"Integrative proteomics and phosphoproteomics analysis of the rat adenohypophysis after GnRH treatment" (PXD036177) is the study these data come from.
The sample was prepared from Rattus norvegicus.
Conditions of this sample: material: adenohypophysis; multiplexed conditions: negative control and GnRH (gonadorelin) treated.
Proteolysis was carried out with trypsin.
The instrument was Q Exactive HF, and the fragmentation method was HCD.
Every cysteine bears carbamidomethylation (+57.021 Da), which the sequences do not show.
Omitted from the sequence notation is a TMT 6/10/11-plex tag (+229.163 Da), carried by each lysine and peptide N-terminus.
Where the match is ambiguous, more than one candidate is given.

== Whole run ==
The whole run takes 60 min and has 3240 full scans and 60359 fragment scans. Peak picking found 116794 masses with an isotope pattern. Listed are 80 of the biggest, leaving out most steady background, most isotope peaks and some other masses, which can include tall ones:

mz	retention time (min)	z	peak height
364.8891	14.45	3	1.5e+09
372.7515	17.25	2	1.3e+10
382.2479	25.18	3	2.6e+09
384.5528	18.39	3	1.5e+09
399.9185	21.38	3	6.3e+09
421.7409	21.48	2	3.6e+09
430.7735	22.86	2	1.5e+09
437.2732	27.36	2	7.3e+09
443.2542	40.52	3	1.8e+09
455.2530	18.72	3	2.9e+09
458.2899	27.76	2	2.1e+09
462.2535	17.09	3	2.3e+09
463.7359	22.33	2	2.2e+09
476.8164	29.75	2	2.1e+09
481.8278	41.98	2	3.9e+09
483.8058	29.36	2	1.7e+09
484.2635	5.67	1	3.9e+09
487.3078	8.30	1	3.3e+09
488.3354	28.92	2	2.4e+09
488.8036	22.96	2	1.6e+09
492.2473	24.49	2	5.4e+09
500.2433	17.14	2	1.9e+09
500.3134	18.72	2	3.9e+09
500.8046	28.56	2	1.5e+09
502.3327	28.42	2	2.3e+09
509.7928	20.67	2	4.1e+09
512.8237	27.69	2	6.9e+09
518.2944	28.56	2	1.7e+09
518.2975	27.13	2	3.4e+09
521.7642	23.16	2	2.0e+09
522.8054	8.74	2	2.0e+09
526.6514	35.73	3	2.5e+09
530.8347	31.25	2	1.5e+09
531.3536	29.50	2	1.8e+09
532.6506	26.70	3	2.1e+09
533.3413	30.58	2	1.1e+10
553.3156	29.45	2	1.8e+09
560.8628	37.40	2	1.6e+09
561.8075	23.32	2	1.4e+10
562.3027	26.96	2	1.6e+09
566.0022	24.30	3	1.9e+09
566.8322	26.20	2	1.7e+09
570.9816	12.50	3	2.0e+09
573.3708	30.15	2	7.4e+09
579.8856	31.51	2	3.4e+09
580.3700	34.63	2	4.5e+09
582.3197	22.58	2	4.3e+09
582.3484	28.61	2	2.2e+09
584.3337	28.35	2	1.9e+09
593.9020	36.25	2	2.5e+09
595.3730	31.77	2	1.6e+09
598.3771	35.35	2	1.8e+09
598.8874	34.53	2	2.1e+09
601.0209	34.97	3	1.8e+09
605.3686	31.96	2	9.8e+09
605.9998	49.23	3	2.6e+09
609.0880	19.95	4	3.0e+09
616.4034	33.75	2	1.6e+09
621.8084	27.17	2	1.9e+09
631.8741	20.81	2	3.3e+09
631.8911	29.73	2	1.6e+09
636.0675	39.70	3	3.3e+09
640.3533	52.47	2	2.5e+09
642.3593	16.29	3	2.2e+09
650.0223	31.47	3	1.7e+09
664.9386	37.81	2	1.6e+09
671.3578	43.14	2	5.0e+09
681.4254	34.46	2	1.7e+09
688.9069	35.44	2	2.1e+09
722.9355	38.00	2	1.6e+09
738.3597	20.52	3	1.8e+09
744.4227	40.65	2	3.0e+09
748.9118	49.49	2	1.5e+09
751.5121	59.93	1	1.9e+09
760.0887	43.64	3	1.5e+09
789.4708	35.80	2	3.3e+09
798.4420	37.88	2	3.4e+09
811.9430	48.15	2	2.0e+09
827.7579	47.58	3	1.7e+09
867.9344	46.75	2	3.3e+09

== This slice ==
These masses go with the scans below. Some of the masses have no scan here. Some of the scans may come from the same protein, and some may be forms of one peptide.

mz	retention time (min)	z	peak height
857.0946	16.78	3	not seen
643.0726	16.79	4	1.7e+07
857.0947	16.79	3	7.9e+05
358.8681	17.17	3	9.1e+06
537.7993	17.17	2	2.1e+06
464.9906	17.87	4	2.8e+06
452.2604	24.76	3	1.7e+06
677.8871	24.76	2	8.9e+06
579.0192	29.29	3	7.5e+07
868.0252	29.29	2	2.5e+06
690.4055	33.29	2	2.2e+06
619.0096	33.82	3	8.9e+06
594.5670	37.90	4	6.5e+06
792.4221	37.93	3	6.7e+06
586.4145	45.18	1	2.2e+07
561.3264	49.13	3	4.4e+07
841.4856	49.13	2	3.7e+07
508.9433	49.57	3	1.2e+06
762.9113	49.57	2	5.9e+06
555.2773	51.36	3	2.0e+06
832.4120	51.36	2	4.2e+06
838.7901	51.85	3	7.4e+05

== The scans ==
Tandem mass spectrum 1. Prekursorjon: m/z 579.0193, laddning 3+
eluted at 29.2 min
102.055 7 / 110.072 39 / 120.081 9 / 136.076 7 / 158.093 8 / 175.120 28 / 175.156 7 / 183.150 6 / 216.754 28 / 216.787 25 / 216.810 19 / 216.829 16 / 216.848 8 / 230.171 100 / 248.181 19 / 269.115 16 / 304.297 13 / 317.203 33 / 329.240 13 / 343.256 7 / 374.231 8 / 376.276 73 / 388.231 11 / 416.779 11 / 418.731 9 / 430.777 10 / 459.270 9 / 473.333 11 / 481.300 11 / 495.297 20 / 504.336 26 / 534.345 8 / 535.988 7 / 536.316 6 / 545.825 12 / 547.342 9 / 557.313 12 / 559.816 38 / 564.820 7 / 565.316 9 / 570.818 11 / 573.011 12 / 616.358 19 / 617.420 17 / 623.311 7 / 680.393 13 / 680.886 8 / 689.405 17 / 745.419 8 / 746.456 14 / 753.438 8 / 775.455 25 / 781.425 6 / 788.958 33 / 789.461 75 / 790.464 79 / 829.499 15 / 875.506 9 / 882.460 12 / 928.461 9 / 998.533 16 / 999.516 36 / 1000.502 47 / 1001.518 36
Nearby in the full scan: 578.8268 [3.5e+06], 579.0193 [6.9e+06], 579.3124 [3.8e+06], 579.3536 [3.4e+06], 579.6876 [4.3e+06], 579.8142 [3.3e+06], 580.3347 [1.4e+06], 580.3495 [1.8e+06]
Identified fragments: 102.055 [imm E] | 230.171 [whole tag] | 374.231 [b2^2+] | 376.276 [y1] | 430.777 [b3^2+] | 495.297 [b4^2+] | 504.336 [y2] | 559.816 [b5^2+] | 573.011 [precursor-18^3+] | 616.358 [b6^2+] | 617.420 [y3] | 680.393 [b7^2+] | 746.456 [y4] | 875.506 [y5]
Candidate: KCLEELQK
Probability: 99%
From: Proteasome subunit beta type-2 (Psmb2, P40307)

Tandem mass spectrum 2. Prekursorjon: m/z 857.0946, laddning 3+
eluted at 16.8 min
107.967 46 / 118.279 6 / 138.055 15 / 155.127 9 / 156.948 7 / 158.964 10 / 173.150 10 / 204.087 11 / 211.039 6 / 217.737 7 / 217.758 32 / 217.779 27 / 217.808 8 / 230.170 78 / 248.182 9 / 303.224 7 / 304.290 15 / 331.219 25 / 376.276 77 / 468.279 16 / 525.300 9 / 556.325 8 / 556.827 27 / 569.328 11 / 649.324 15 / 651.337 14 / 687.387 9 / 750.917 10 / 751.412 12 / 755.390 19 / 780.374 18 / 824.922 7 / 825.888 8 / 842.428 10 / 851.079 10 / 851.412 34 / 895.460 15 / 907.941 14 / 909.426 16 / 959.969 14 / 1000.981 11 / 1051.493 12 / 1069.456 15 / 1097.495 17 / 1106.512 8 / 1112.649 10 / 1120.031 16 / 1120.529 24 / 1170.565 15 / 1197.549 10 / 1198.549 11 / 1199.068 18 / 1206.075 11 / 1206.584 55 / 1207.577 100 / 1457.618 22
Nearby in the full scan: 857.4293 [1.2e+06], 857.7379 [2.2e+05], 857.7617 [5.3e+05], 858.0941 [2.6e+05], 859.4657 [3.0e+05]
Identified fragments: 230.170 [whole tag] | 303.224 [a1] | 331.219 [b1] | 376.276 [y1] | 468.279 [b2] | 556.827 [b6^2+] | 569.328 [b3] | 651.337 [y3] | 750.917 [b9^2+] | 751.412 [b9^2+ 13C] | 755.390 [b5] | 780.374 [y4] | 851.079 [precursor-18^3+] | 851.412 [precursor-17^3+] | 895.460 [b11^2+] | 907.941 [y10^2+] | 909.426 [y5] | 959.969 [b12^2+] | 1000.981 [y12^2+] | 1051.493 [y13^2+] | 1069.456 [y6] | 1097.495 [b14^2+] | 1112.649 [b6] | 1120.031 [y14^2+] | 1120.529 [y14^2+ 13C] | 1457.618 [y9]
Candidate: THTGEKPYQCEECDK
Probability: 99%
From: Zinc finger protein 22 (Znf22, Q9ERU2)

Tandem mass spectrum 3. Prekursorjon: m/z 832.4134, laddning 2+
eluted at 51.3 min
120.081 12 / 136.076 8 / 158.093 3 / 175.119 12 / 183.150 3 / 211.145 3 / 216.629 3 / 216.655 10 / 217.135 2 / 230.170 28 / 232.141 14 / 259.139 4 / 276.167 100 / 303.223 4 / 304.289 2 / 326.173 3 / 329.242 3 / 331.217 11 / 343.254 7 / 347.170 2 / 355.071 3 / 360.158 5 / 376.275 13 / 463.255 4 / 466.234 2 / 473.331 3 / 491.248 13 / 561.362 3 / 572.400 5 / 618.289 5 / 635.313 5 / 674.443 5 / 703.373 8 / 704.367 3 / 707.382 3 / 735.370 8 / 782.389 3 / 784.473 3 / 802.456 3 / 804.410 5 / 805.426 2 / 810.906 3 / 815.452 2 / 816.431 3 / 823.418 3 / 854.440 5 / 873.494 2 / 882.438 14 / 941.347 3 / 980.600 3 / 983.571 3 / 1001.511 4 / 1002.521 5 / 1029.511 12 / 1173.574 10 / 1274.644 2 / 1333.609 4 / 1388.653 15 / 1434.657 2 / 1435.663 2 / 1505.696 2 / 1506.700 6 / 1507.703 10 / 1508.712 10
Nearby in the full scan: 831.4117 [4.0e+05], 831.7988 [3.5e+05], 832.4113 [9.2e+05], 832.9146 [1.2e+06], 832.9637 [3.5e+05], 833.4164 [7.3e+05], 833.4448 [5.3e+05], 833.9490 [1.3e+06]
Identified fragments: 120.081 [imm F] | 158.093 [y1-17] | 175.119 [y1] | 230.170 [whole tag] | 259.139 [y2-17] | 276.167 [y2] | 303.223 [a1] | 331.217 [b1] | 360.158 [int. PFD] | 463.255 [a2] | 491.248 [b2] | 618.289 [y5-17] | 635.313 [y5] | 735.370 [b4] | 782.389 [y6] | 854.440 [a5] | 882.438 [b5] | 1001.511 [a6] | 1002.521 [a6 13C] | 1029.511 [b6] | 1173.574 [y9] | 1333.609 [y10] | 1388.653 [b9]
Candidate: TCPFFFPFDTR
Probability: 99%
From: E3 ubiquitin-protein ligase TRIP12 (Trip12, F1LP64)

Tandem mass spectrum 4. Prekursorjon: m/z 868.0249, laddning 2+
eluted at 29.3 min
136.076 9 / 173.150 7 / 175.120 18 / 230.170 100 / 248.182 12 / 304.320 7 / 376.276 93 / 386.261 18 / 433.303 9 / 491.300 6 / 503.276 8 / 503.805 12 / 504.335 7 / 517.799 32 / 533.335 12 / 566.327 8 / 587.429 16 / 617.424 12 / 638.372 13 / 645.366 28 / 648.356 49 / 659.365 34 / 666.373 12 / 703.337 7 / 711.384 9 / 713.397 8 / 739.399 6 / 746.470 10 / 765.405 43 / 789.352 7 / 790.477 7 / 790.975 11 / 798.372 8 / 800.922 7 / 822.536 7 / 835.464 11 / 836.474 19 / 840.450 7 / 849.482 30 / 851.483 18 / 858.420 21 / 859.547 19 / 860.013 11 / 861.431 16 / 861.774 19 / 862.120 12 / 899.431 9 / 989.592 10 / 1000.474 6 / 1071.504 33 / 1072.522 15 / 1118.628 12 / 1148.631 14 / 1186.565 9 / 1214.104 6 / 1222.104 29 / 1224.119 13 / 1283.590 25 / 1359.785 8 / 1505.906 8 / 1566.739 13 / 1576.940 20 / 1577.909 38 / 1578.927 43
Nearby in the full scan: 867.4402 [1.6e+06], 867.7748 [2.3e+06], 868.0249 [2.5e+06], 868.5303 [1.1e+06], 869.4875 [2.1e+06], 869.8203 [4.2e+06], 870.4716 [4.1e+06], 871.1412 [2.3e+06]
Same neutral mass as scan 1, at another charge and at about the same time. Shared peaks include scan 1's y1, y2, y3 and y4.
Identified fragments: 230.170 [whole tag] | 376.276 [y1] | 504.335 [y2] | 587.429 [b1] | 617.424 [y3] | 746.470 [y4] | 989.592 [b4] | 1118.628 [b5] | 1148.631 [y7] | 1359.785 [b7]
Candidate: KCLEELQK
Probability: 98%
From: Proteasome subunit beta type-2 (Psmb2, P40307)
Likely also present: GSESSKPWPDATTYGTGSASR (3+, m/z 867.44): 175.120 [y1] | 899.431 [y9] | 1000.474 [y10] | 1283.590 [y13] | 1566.739 [y15]

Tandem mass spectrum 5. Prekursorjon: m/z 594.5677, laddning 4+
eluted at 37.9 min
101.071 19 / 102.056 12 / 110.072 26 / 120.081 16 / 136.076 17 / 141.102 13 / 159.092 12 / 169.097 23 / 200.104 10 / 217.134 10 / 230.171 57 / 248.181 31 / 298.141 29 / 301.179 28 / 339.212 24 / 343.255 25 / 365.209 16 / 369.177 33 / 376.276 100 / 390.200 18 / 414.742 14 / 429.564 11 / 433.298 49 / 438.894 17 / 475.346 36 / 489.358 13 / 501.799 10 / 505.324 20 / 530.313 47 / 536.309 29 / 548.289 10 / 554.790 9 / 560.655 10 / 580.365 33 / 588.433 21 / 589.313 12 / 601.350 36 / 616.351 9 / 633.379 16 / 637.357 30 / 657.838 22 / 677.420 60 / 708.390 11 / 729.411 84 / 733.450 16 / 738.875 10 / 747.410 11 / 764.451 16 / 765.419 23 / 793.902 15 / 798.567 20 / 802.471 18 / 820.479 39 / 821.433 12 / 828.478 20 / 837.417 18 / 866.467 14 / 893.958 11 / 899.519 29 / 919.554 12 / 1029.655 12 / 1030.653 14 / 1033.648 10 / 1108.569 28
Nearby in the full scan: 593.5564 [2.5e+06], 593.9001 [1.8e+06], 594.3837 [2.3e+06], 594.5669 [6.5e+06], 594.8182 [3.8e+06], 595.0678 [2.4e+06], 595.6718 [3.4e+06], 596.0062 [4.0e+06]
Identified fragments: 101.071 [imm Q] | 102.056 [imm E] | 120.081 [imm F] | 230.171 [whole tag] | 298.141 [int. PAE] | 339.212 [y4^2+] | 369.177 [int. APAE] | 376.276 [y1] | 433.298 [y2] | 530.313 [b4] | 554.790 [y8^2+] | 580.365 [y3] | 601.350 [b5] | 677.420 [y4] | 729.411 [b6] | 738.875 [y12^2+] | 764.451 [y5] | 828.478 [b7] | 899.519 [b8] | 1108.569 [y8]
Candidate: AASAAQVAPAEAPSCSPFGK
Probability: 99%
From: 55 kDa erythrocyte membrane protein (Mpp1, Q6F6B2)

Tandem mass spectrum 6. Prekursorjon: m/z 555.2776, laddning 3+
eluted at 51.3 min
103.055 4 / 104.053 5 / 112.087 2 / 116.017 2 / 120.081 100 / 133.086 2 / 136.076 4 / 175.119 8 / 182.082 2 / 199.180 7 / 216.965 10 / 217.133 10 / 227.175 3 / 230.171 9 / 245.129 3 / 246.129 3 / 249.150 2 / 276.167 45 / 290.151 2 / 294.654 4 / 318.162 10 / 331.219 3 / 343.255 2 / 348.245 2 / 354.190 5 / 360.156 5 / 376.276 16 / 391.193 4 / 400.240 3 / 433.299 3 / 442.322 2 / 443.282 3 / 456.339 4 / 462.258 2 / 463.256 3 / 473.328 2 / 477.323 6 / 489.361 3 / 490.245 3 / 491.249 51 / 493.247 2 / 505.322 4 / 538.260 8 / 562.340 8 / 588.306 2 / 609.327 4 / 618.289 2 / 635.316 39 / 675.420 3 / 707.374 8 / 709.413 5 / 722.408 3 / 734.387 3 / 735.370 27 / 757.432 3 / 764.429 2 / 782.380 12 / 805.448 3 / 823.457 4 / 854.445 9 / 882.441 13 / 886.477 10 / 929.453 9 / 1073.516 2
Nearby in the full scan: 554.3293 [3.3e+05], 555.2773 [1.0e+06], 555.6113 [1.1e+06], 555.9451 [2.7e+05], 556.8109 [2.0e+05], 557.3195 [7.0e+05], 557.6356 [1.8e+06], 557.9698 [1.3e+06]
Same neutral mass as scan 3, in a different charge state and at about the same time. Shared peaks include that scan's b1, b2, b4, b5, y1, y2, y5 and y6.
Identified fragments: 112.087 [imm R-17] | 120.081 [imm F] | 175.119 [y1] | 217.133 [int. PF-28] | 230.171 [whole tag] | 245.129 [int. PF] | 276.167 [y2] | 318.162 [y5^2+] | 331.219 [b1] | 360.156 [int. PFD] | 391.193 [y3] | 463.256 [a2] | 491.249 [b2] | 538.260 [y4] | 588.306 [b3] | 618.289 [y5-17] | 635.316 [y5] | 707.374 [a4] | 735.370 [b4] | 782.380 [y6] | 854.445 [a5] | 882.441 [b5] | 929.453 [y7]
Candidate: TCPFFFPFDTR
Probability: 99%
From: E3 ubiquitin-protein ligase TRIP12 (Trip12, F1LP64)

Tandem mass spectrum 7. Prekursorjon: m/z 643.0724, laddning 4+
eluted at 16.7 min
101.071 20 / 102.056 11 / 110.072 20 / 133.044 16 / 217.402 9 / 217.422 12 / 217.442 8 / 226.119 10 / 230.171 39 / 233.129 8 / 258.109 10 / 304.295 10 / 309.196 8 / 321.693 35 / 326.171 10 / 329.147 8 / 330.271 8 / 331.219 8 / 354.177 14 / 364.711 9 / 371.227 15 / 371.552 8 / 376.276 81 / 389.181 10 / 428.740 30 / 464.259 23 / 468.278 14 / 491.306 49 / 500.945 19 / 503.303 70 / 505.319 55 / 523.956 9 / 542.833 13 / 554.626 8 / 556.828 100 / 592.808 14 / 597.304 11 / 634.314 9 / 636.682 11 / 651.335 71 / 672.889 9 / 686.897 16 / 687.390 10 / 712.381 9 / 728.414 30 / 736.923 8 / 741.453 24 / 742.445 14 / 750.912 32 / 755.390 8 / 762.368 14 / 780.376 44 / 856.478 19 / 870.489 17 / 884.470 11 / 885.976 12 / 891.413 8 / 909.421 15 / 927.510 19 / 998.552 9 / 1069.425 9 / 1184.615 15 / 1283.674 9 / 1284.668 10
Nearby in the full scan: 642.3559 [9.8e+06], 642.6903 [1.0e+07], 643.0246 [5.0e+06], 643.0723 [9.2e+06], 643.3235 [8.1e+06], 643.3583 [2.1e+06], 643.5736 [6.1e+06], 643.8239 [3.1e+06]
The same neutral mass as scan 2, in a different charge state and at about the same time. Shared peaks include that scan's b2, b5, b6^2+, b9^2+, y1, y3, y4 and y5.
Identified fragments: 101.071 [imm Q] | 102.056 [imm E] | 110.072 [imm H] | 133.044 [imm C(cam)] | 230.171 [whole tag] | 326.171 [y3^2+] | 331.219 [b1] | 371.552 [b6^3+] | 376.276 [y1] | 389.181 [int. PYQ] | 468.278 [b2] | 491.306 [y2] | 500.945 [b9^3+] | 556.828 [b6^2+] | 597.304 [b11^3+] | 634.314 [y3-17] | 651.335 [y3] | 750.912 [b9^2+] | 755.390 [b5] | 762.368 [y4-18] | 780.376 [y4] | 891.413 [y5-18] | 909.421 [y5]
Candidate: THTGEKPYQCEECDK
Probability: 99%
From: Zinc finger protein 22 (Znf22, Q9ERU2)
Likely also present: TATPQQAQEVHEK (3+, m/z 642.36): 503.303 [b3] | 505.319 [y2] | 728.414 [b5] | 856.478 [b6] | 870.489 [y5] | 927.510 [b7] | 998.552 [y6] | 1184.615 [b9] | 1283.674 [b10]

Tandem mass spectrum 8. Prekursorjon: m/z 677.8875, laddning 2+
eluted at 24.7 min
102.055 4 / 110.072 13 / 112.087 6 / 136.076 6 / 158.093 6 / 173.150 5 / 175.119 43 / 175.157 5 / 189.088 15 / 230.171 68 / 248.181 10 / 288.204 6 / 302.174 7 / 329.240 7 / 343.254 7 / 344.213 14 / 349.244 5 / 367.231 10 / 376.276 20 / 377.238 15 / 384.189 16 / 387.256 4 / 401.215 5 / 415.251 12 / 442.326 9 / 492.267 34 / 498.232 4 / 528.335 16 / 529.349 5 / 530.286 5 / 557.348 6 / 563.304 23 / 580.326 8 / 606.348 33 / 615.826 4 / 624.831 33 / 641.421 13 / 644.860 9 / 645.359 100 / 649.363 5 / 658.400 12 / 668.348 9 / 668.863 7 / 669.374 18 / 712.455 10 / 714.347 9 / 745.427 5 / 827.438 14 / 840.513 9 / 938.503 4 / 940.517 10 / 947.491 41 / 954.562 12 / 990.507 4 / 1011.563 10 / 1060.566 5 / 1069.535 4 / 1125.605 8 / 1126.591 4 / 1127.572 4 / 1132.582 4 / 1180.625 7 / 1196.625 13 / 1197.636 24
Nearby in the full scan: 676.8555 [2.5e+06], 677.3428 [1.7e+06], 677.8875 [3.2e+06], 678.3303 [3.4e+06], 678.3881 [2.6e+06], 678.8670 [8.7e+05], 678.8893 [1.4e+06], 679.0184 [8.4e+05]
Identified fragments: 102.055 [imm E] | 112.087 [imm R-17] | 158.093 [y1-17] | 175.119 [y1] | 230.171 [whole tag] | 344.213 [b1] | 384.189 [y3-17] | 387.256 [a2] | 401.215 [y3] | 415.251 [b2] | 498.232 [y4-17] | 528.335 [b3] | 641.421 [b4] | 669.374 [precursor-17^2+] | 712.455 [b5] | 714.347 [y6] | 827.438 [y7] | 840.513 [b6] | 940.517 [y8] | 954.562 [b7] | 1011.563 [y9]
Candidate: NALLAQNPER
Probability: 99%
From: 55 kDa erythrocyte membrane protein (Mpp1, Q6F6B2)

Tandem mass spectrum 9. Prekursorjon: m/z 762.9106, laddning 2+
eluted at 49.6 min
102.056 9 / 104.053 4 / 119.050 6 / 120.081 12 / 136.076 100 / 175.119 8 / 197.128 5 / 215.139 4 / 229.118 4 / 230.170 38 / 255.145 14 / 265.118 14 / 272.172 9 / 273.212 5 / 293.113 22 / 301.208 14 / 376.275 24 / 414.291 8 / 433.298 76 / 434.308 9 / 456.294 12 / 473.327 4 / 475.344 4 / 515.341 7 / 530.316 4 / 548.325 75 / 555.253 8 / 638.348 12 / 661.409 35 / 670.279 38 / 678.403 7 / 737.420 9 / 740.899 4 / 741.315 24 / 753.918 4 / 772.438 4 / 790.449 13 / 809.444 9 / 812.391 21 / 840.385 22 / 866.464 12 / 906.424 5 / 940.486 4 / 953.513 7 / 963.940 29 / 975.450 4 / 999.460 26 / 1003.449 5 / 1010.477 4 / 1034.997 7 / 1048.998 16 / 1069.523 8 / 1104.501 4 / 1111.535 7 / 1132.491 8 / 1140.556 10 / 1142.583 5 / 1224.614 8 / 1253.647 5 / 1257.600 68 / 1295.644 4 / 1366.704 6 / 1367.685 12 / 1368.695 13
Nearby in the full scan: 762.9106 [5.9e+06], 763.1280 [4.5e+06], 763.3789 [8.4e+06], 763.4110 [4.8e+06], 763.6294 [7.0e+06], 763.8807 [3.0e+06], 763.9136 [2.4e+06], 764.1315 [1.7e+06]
Identified fragments: 102.056 [imm E] | 104.053 [imm M] | 136.076 [imm Y] | 175.119 [y1] | 230.170 [whole tag] | 255.145 [y2-17] | 272.172 [y2] | 273.212 [a1] | 301.208 [b1] | 414.291 [b2] | 456.294 [y4] | 515.341 [b3] | 678.403 [b4] | 809.444 [b5] | 940.486 [b6] | 1010.477 [y8] | 1069.523 [b7] | 1111.535 [y9] | 1140.556 [b8] | 1224.614 [y10] | 1253.647 [b9]
Candidate: ALTYMMEALPR
Probability: 99%
From: E3 ubiquitin-protein ligase TRIP12 (Trip12, F1LP64)
Likely also present: GFGFVEFEDPRDADDAVYELDGK (4+, m/z 763.13): 376.275 [y1] | 433.298 [y2] | 548.325 [y3] | 638.348 [b4] | 661.409 [y4] | 737.420 [b5] | 790.449 [y5] | 866.464 [b6] | 953.513 [y6] | 1257.600 [b9]

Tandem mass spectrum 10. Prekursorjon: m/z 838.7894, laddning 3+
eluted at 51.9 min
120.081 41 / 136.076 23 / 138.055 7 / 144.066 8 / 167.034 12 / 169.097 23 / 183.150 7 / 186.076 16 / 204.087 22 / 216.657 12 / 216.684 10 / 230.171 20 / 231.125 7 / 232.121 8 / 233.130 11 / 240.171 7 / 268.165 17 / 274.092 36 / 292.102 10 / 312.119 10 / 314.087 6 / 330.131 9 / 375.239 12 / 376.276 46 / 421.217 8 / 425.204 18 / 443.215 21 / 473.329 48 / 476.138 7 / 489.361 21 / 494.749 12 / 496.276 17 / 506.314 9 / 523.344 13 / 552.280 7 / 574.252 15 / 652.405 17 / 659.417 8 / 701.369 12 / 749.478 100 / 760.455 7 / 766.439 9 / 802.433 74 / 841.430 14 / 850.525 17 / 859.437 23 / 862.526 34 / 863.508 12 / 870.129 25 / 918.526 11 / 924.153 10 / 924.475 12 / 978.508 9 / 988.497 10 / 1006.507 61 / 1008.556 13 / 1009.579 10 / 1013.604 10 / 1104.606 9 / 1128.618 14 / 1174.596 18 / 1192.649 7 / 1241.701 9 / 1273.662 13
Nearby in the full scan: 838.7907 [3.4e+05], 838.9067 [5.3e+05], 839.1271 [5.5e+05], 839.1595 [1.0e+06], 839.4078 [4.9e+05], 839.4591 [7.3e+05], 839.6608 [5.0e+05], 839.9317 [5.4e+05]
Identified fragments: 120.081 [imm F] | 136.076 [imm Y] | 230.171 [whole tag] | 268.165 [int. PAV] | 375.239 [y4^2+] | 376.276 [y1] | 489.361 [y2] | 496.276 [int. PAVID] | 701.369 [b5] | 749.478 [y4] | 841.430 [b7-18] | 850.525 [y5] | 859.437 [b7] | 978.508 [a8] | 988.497 [b8-18] | 1006.507 [b8] | 1128.618 [y7] | 1174.596 [b10] | 1241.701 [y8] | 1273.662 [b11]
Candidate: GEGLDGTFPAVIDYTPYLK
Probability: 99%
From: RUN domain-containing protein 3B (Rundc3b, Q3B7K9)

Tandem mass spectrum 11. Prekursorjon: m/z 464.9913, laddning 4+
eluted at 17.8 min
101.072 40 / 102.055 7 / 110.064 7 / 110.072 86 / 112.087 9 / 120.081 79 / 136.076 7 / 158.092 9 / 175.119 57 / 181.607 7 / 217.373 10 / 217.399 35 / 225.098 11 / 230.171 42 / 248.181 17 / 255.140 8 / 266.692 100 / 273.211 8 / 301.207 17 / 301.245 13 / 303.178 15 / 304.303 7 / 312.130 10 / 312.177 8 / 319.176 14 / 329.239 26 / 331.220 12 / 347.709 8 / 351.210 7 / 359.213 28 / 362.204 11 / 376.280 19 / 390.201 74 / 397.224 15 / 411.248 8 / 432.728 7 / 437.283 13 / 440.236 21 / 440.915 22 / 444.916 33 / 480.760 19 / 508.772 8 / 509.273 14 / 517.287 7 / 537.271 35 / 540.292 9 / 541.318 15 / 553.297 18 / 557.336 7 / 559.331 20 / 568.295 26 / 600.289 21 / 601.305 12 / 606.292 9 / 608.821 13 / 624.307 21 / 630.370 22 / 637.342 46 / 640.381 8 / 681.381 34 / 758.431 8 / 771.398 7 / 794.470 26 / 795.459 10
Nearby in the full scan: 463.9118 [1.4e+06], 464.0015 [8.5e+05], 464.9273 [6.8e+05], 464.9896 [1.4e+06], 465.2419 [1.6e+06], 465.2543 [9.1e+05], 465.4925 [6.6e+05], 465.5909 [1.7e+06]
Identified fragments: 101.072 [imm Q] | 110.072 [imm H] | 112.087 [imm R-17] | 120.081 [imm F] | 158.092 [y1-17] | 175.119 [y1] | 225.098 [int. SH] | 230.171 [whole tag] | 303.178 [y2] | 312.130 [int. SSH] | 362.204 [a1] | 390.201 [b1] | 440.236 [y3] | 509.273 [a2] | 537.271 [b2] | 553.297 [y9^2+] | 568.295 [y4] | 606.292 [b3-18] | 608.821 [y10-17^2+] | 624.307 [b3] | 681.381 [y5] | 794.470 [y6]
Candidate: CFSQSSHLIQHQR
Probability: 99%
From: Zinc finger protein 22 (Znf22, Q9ERU2)

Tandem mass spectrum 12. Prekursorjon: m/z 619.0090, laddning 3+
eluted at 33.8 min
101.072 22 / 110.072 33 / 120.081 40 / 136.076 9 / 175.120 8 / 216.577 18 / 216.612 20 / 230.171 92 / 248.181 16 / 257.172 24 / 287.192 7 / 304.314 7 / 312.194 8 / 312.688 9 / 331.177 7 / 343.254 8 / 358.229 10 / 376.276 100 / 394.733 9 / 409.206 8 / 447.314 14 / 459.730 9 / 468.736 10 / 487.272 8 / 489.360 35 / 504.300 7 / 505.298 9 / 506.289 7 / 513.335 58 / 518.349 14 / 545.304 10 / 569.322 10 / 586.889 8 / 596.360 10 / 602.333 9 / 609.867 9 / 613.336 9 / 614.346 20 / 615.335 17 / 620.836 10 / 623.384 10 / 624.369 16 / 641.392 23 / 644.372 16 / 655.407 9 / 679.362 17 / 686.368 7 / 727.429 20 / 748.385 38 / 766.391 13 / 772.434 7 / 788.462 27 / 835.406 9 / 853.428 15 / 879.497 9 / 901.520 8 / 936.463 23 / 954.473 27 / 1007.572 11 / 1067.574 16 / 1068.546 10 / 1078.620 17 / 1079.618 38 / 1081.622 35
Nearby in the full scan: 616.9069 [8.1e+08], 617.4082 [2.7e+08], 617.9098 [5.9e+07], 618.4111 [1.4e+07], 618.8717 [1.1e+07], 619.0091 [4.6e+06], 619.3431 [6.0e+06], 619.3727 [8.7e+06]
Identified fragments: 101.072 [imm Q] | 110.072 [imm H] | 120.081 [imm F] | 230.171 [whole tag] | 257.172 [y2^2+] | 312.688 [y3-17^2+] | 376.276 [y1] | 394.733 [y4^2+] | 513.335 [y2] | 613.336 [precursor-17^3+] | 623.384 [y3-18] | 624.369 [y3-17] | 641.392 [y3] | 679.362 [b4] | 748.385 [b5-18] | 766.391 [b5] | 788.462 [y4] | 835.406 [b6-18] | 853.428 [b6] | 936.463 [b7-18] | 954.473 [b7]
Candidate: SFSQSSTLFQHK
Probability: 99%
From: Zinc finger protein 22 (Znf22, Q9ERU2)

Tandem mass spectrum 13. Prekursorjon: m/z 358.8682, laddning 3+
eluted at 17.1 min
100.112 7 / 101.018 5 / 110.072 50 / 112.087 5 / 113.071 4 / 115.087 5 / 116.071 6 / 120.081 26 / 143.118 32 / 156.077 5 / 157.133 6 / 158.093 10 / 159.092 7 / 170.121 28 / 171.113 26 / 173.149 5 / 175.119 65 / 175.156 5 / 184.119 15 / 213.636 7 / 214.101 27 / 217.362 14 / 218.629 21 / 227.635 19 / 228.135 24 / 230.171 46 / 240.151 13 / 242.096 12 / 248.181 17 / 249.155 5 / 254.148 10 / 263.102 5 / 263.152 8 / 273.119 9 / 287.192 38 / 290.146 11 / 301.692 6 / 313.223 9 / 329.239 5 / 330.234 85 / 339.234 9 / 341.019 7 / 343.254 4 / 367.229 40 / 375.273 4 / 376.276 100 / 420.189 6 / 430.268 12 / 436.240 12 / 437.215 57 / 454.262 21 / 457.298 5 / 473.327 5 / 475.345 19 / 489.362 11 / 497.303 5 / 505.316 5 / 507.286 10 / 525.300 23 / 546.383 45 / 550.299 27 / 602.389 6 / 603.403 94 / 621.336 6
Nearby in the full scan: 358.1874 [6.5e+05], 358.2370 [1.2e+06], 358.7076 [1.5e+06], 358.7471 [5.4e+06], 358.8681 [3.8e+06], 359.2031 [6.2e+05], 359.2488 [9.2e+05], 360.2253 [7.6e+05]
Identified fragments: 110.072 [imm H] | 112.087 [imm R-17] | 120.081 [imm F] | 158.093 [y1-17] | 175.119 [y1] | 184.119 [b1^2+] | 218.629 [b2-18^2+] | 227.635 [b2^2+] | 230.171 [whole tag] | 254.148 [b3-18^2+] | 263.152 [b3^2+] | 273.119 [y2-17] | 290.146 [y2] | 339.234 [a1] | 367.229 [b1] | 420.189 [y3-17] | 437.215 [y3] | 454.262 [b2] | 497.303 [a3] | 507.286 [b3-18] | 525.300 [b3] | 550.299 [y4] | 621.336 [y5]
Candidate: HSAIFDR
Probability: 99%
From: 55 kDa erythrocyte membrane protein (Mpp1, Q6F6B2)

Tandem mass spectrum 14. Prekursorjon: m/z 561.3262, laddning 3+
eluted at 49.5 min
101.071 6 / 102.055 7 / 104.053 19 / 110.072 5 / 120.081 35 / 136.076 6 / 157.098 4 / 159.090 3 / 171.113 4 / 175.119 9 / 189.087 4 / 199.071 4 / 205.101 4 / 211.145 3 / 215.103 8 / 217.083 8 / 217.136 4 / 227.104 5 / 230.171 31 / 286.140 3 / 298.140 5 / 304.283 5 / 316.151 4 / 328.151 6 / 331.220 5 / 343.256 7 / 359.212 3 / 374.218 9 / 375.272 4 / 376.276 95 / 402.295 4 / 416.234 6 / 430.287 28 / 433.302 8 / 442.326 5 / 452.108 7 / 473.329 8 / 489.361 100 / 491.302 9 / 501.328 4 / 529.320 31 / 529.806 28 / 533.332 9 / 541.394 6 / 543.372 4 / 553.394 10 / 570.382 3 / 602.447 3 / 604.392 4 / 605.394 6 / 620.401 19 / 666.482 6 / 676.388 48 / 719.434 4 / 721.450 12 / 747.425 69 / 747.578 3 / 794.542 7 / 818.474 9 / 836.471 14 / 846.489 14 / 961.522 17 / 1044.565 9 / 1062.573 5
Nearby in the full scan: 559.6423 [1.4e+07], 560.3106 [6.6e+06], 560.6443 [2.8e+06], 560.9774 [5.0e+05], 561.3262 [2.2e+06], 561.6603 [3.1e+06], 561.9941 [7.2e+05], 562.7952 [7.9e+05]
Identified fragments: 102.055 [imm E] | 104.053 [imm M] | 120.081 [imm F] | 171.113 [int. GI] | 189.087 [int. DT-28] | 199.071 [int. DT-18] | 215.103 [int. VD] | 217.083 [int. DT] | 230.171 [whole tag] | 286.140 [int. AVD] | 298.140 [int. VDT-18] | 316.151 [int. VDT] | 331.220 [a1] | 359.212 [b1] | 376.276 [y1] | 416.234 [b2] | 489.361 [y2] | 501.328 [a3] | 529.320 [b3] | 620.401 [y3] | 676.388 [b4] | 719.434 [a5] | 721.450 [y4] | 747.425 [b5] | 836.471 [y5] | 846.489 [b6] | 961.522 [b7] | 1044.565 [b8-18] | 1062.573 [b8]
Candidate: EGIFAVDTMLK
Probability: 99%
From: E3 ubiquitin-protein ligase TRIP12 (Trip12, F1LP64)

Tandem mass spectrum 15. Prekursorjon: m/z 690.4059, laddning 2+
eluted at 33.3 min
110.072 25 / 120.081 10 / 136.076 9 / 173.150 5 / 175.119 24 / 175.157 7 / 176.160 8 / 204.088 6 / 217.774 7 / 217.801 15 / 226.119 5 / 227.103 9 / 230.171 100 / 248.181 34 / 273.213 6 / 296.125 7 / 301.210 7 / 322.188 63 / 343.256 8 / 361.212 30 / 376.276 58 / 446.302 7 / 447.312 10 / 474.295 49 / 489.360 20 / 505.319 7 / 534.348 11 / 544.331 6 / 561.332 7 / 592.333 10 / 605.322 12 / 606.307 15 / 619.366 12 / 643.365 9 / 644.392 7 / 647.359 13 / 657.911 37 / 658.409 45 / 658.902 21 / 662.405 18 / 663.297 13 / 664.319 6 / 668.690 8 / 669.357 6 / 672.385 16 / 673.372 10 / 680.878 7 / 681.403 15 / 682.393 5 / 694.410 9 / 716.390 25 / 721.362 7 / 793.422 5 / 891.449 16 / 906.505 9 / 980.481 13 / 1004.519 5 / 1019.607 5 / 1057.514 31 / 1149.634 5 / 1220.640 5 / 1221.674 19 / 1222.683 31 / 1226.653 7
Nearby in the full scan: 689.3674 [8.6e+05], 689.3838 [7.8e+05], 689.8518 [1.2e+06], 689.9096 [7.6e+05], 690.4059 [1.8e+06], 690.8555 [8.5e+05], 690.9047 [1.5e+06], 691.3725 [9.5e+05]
Identified fragments: 230.171 [whole tag] | 361.212 [b1] | 376.276 [y1] | 446.302 [a2] | 474.295 [b2] | 489.360 [y2] | 561.332 [b3] | 681.403 [precursor-18^2+] | 891.449 [b6] | 906.505 [y6] | 1004.519 [b7] | 1019.607 [y7]
Candidate: MLSSQDLK
Probability: 70%
Not ruled out: MLSSQDIK 25%
From: E3 ubiquitin-protein ligase TRIP12 (Trip12, F1LP64)

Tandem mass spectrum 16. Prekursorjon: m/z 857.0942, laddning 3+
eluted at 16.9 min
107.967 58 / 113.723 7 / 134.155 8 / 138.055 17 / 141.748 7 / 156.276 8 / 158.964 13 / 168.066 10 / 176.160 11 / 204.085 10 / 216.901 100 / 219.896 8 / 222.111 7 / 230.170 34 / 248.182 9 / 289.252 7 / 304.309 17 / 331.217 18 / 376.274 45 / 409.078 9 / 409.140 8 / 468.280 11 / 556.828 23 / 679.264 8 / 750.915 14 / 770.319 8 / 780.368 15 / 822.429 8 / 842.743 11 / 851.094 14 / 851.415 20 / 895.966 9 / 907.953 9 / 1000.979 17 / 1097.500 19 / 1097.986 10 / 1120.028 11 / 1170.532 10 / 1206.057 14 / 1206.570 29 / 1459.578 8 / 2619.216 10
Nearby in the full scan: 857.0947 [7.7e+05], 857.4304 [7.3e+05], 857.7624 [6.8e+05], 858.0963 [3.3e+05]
The same neutral mass as scan 7, in a different charge state and at about the same time. Recurring here: scan 7's b1, b2, b6^2+, b9^2+, y1 and y4.
Identified fragments: 230.170 [whole tag] | 331.217 [b1] | 376.274 [y1] | 468.280 [b2] | 556.828 [b6^2+] | 750.915 [b9^2+] | 780.368 [y4] | 851.094 [precursor-18^3+] | 851.415 [precursor-17^3+] | 907.953 [y10^2+] | 1000.979 [y12^2+] | 1097.500 [b14^2+] | 1120.028 [y14^2+]
Candidate: THTGEKPYQCEECDK
Probability: 99%
From: Zinc finger protein 22 (Znf22, Q9ERU2)

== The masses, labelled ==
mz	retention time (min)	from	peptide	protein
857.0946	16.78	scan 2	THTGEKPYQCEECDK	Znf22
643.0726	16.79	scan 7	THTGEKPYQCEECDK	Znf22
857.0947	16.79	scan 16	THTGEKPYQCEECDK	Znf22
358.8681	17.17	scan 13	HSAIFDR	Mpp1
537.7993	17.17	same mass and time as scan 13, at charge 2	HSAIFDR	Mpp1
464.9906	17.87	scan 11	CFSQSSHLIQHQR	Znf22
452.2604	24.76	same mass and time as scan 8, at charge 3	NALLAQNPER	Mpp1
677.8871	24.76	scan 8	NALLAQNPER	Mpp1
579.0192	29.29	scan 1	KCLEELQK	Psmb2
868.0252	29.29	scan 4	KCLEELQK	Psmb2
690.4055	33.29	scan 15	MLSSQDLK (I or L uncertain)	Trip12
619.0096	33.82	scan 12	SFSQSSTLFQHK	Znf22
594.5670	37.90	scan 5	AASAAQVAPAEAPSCSPFGK	Mpp1
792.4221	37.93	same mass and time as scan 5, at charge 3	AASAAQVAPAEAPSCSPFGK	Mpp1
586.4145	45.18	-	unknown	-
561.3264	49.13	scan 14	EGIFAVDTMLK	Trip12
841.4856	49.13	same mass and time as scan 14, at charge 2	EGIFAVDTMLK	Trip12
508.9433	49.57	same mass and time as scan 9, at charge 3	ALTYMMEALPR	Trip12
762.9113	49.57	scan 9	ALTYMMEALPR	Trip12
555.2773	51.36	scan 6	TCPFFFPFDTR	Trip12
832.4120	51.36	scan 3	TCPFFFPFDTR	Trip12
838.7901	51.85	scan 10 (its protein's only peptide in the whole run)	GEGLDGTFPAVIDYTPYLK	Rundc3b (rests on one peptide)

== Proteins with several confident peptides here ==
- Scans 2, 7, 11, 12 and 16: 3 peptides of Zinc finger protein 22 (Znf22, Q9ERU2). These scans cover residues 63-74 and 147-174 of its 237 residues.
- Scans 3, 6, 9, 14 and 15: 4 peptides of E3 ubiquitin-protein ligase TRIP12 (Trip12, F1LP64). These scans cover residues 510-520, 747-757, 923-930 and 1570-1580 of its 2025 residues.
- Scans 5, 8 and 13: 3 peptides of 55 kDa erythrocyte membrane protein (Mpp1, Q6F6B2). These scans cover residues 229-248, 260-266 and 301-310 of its 467 residues.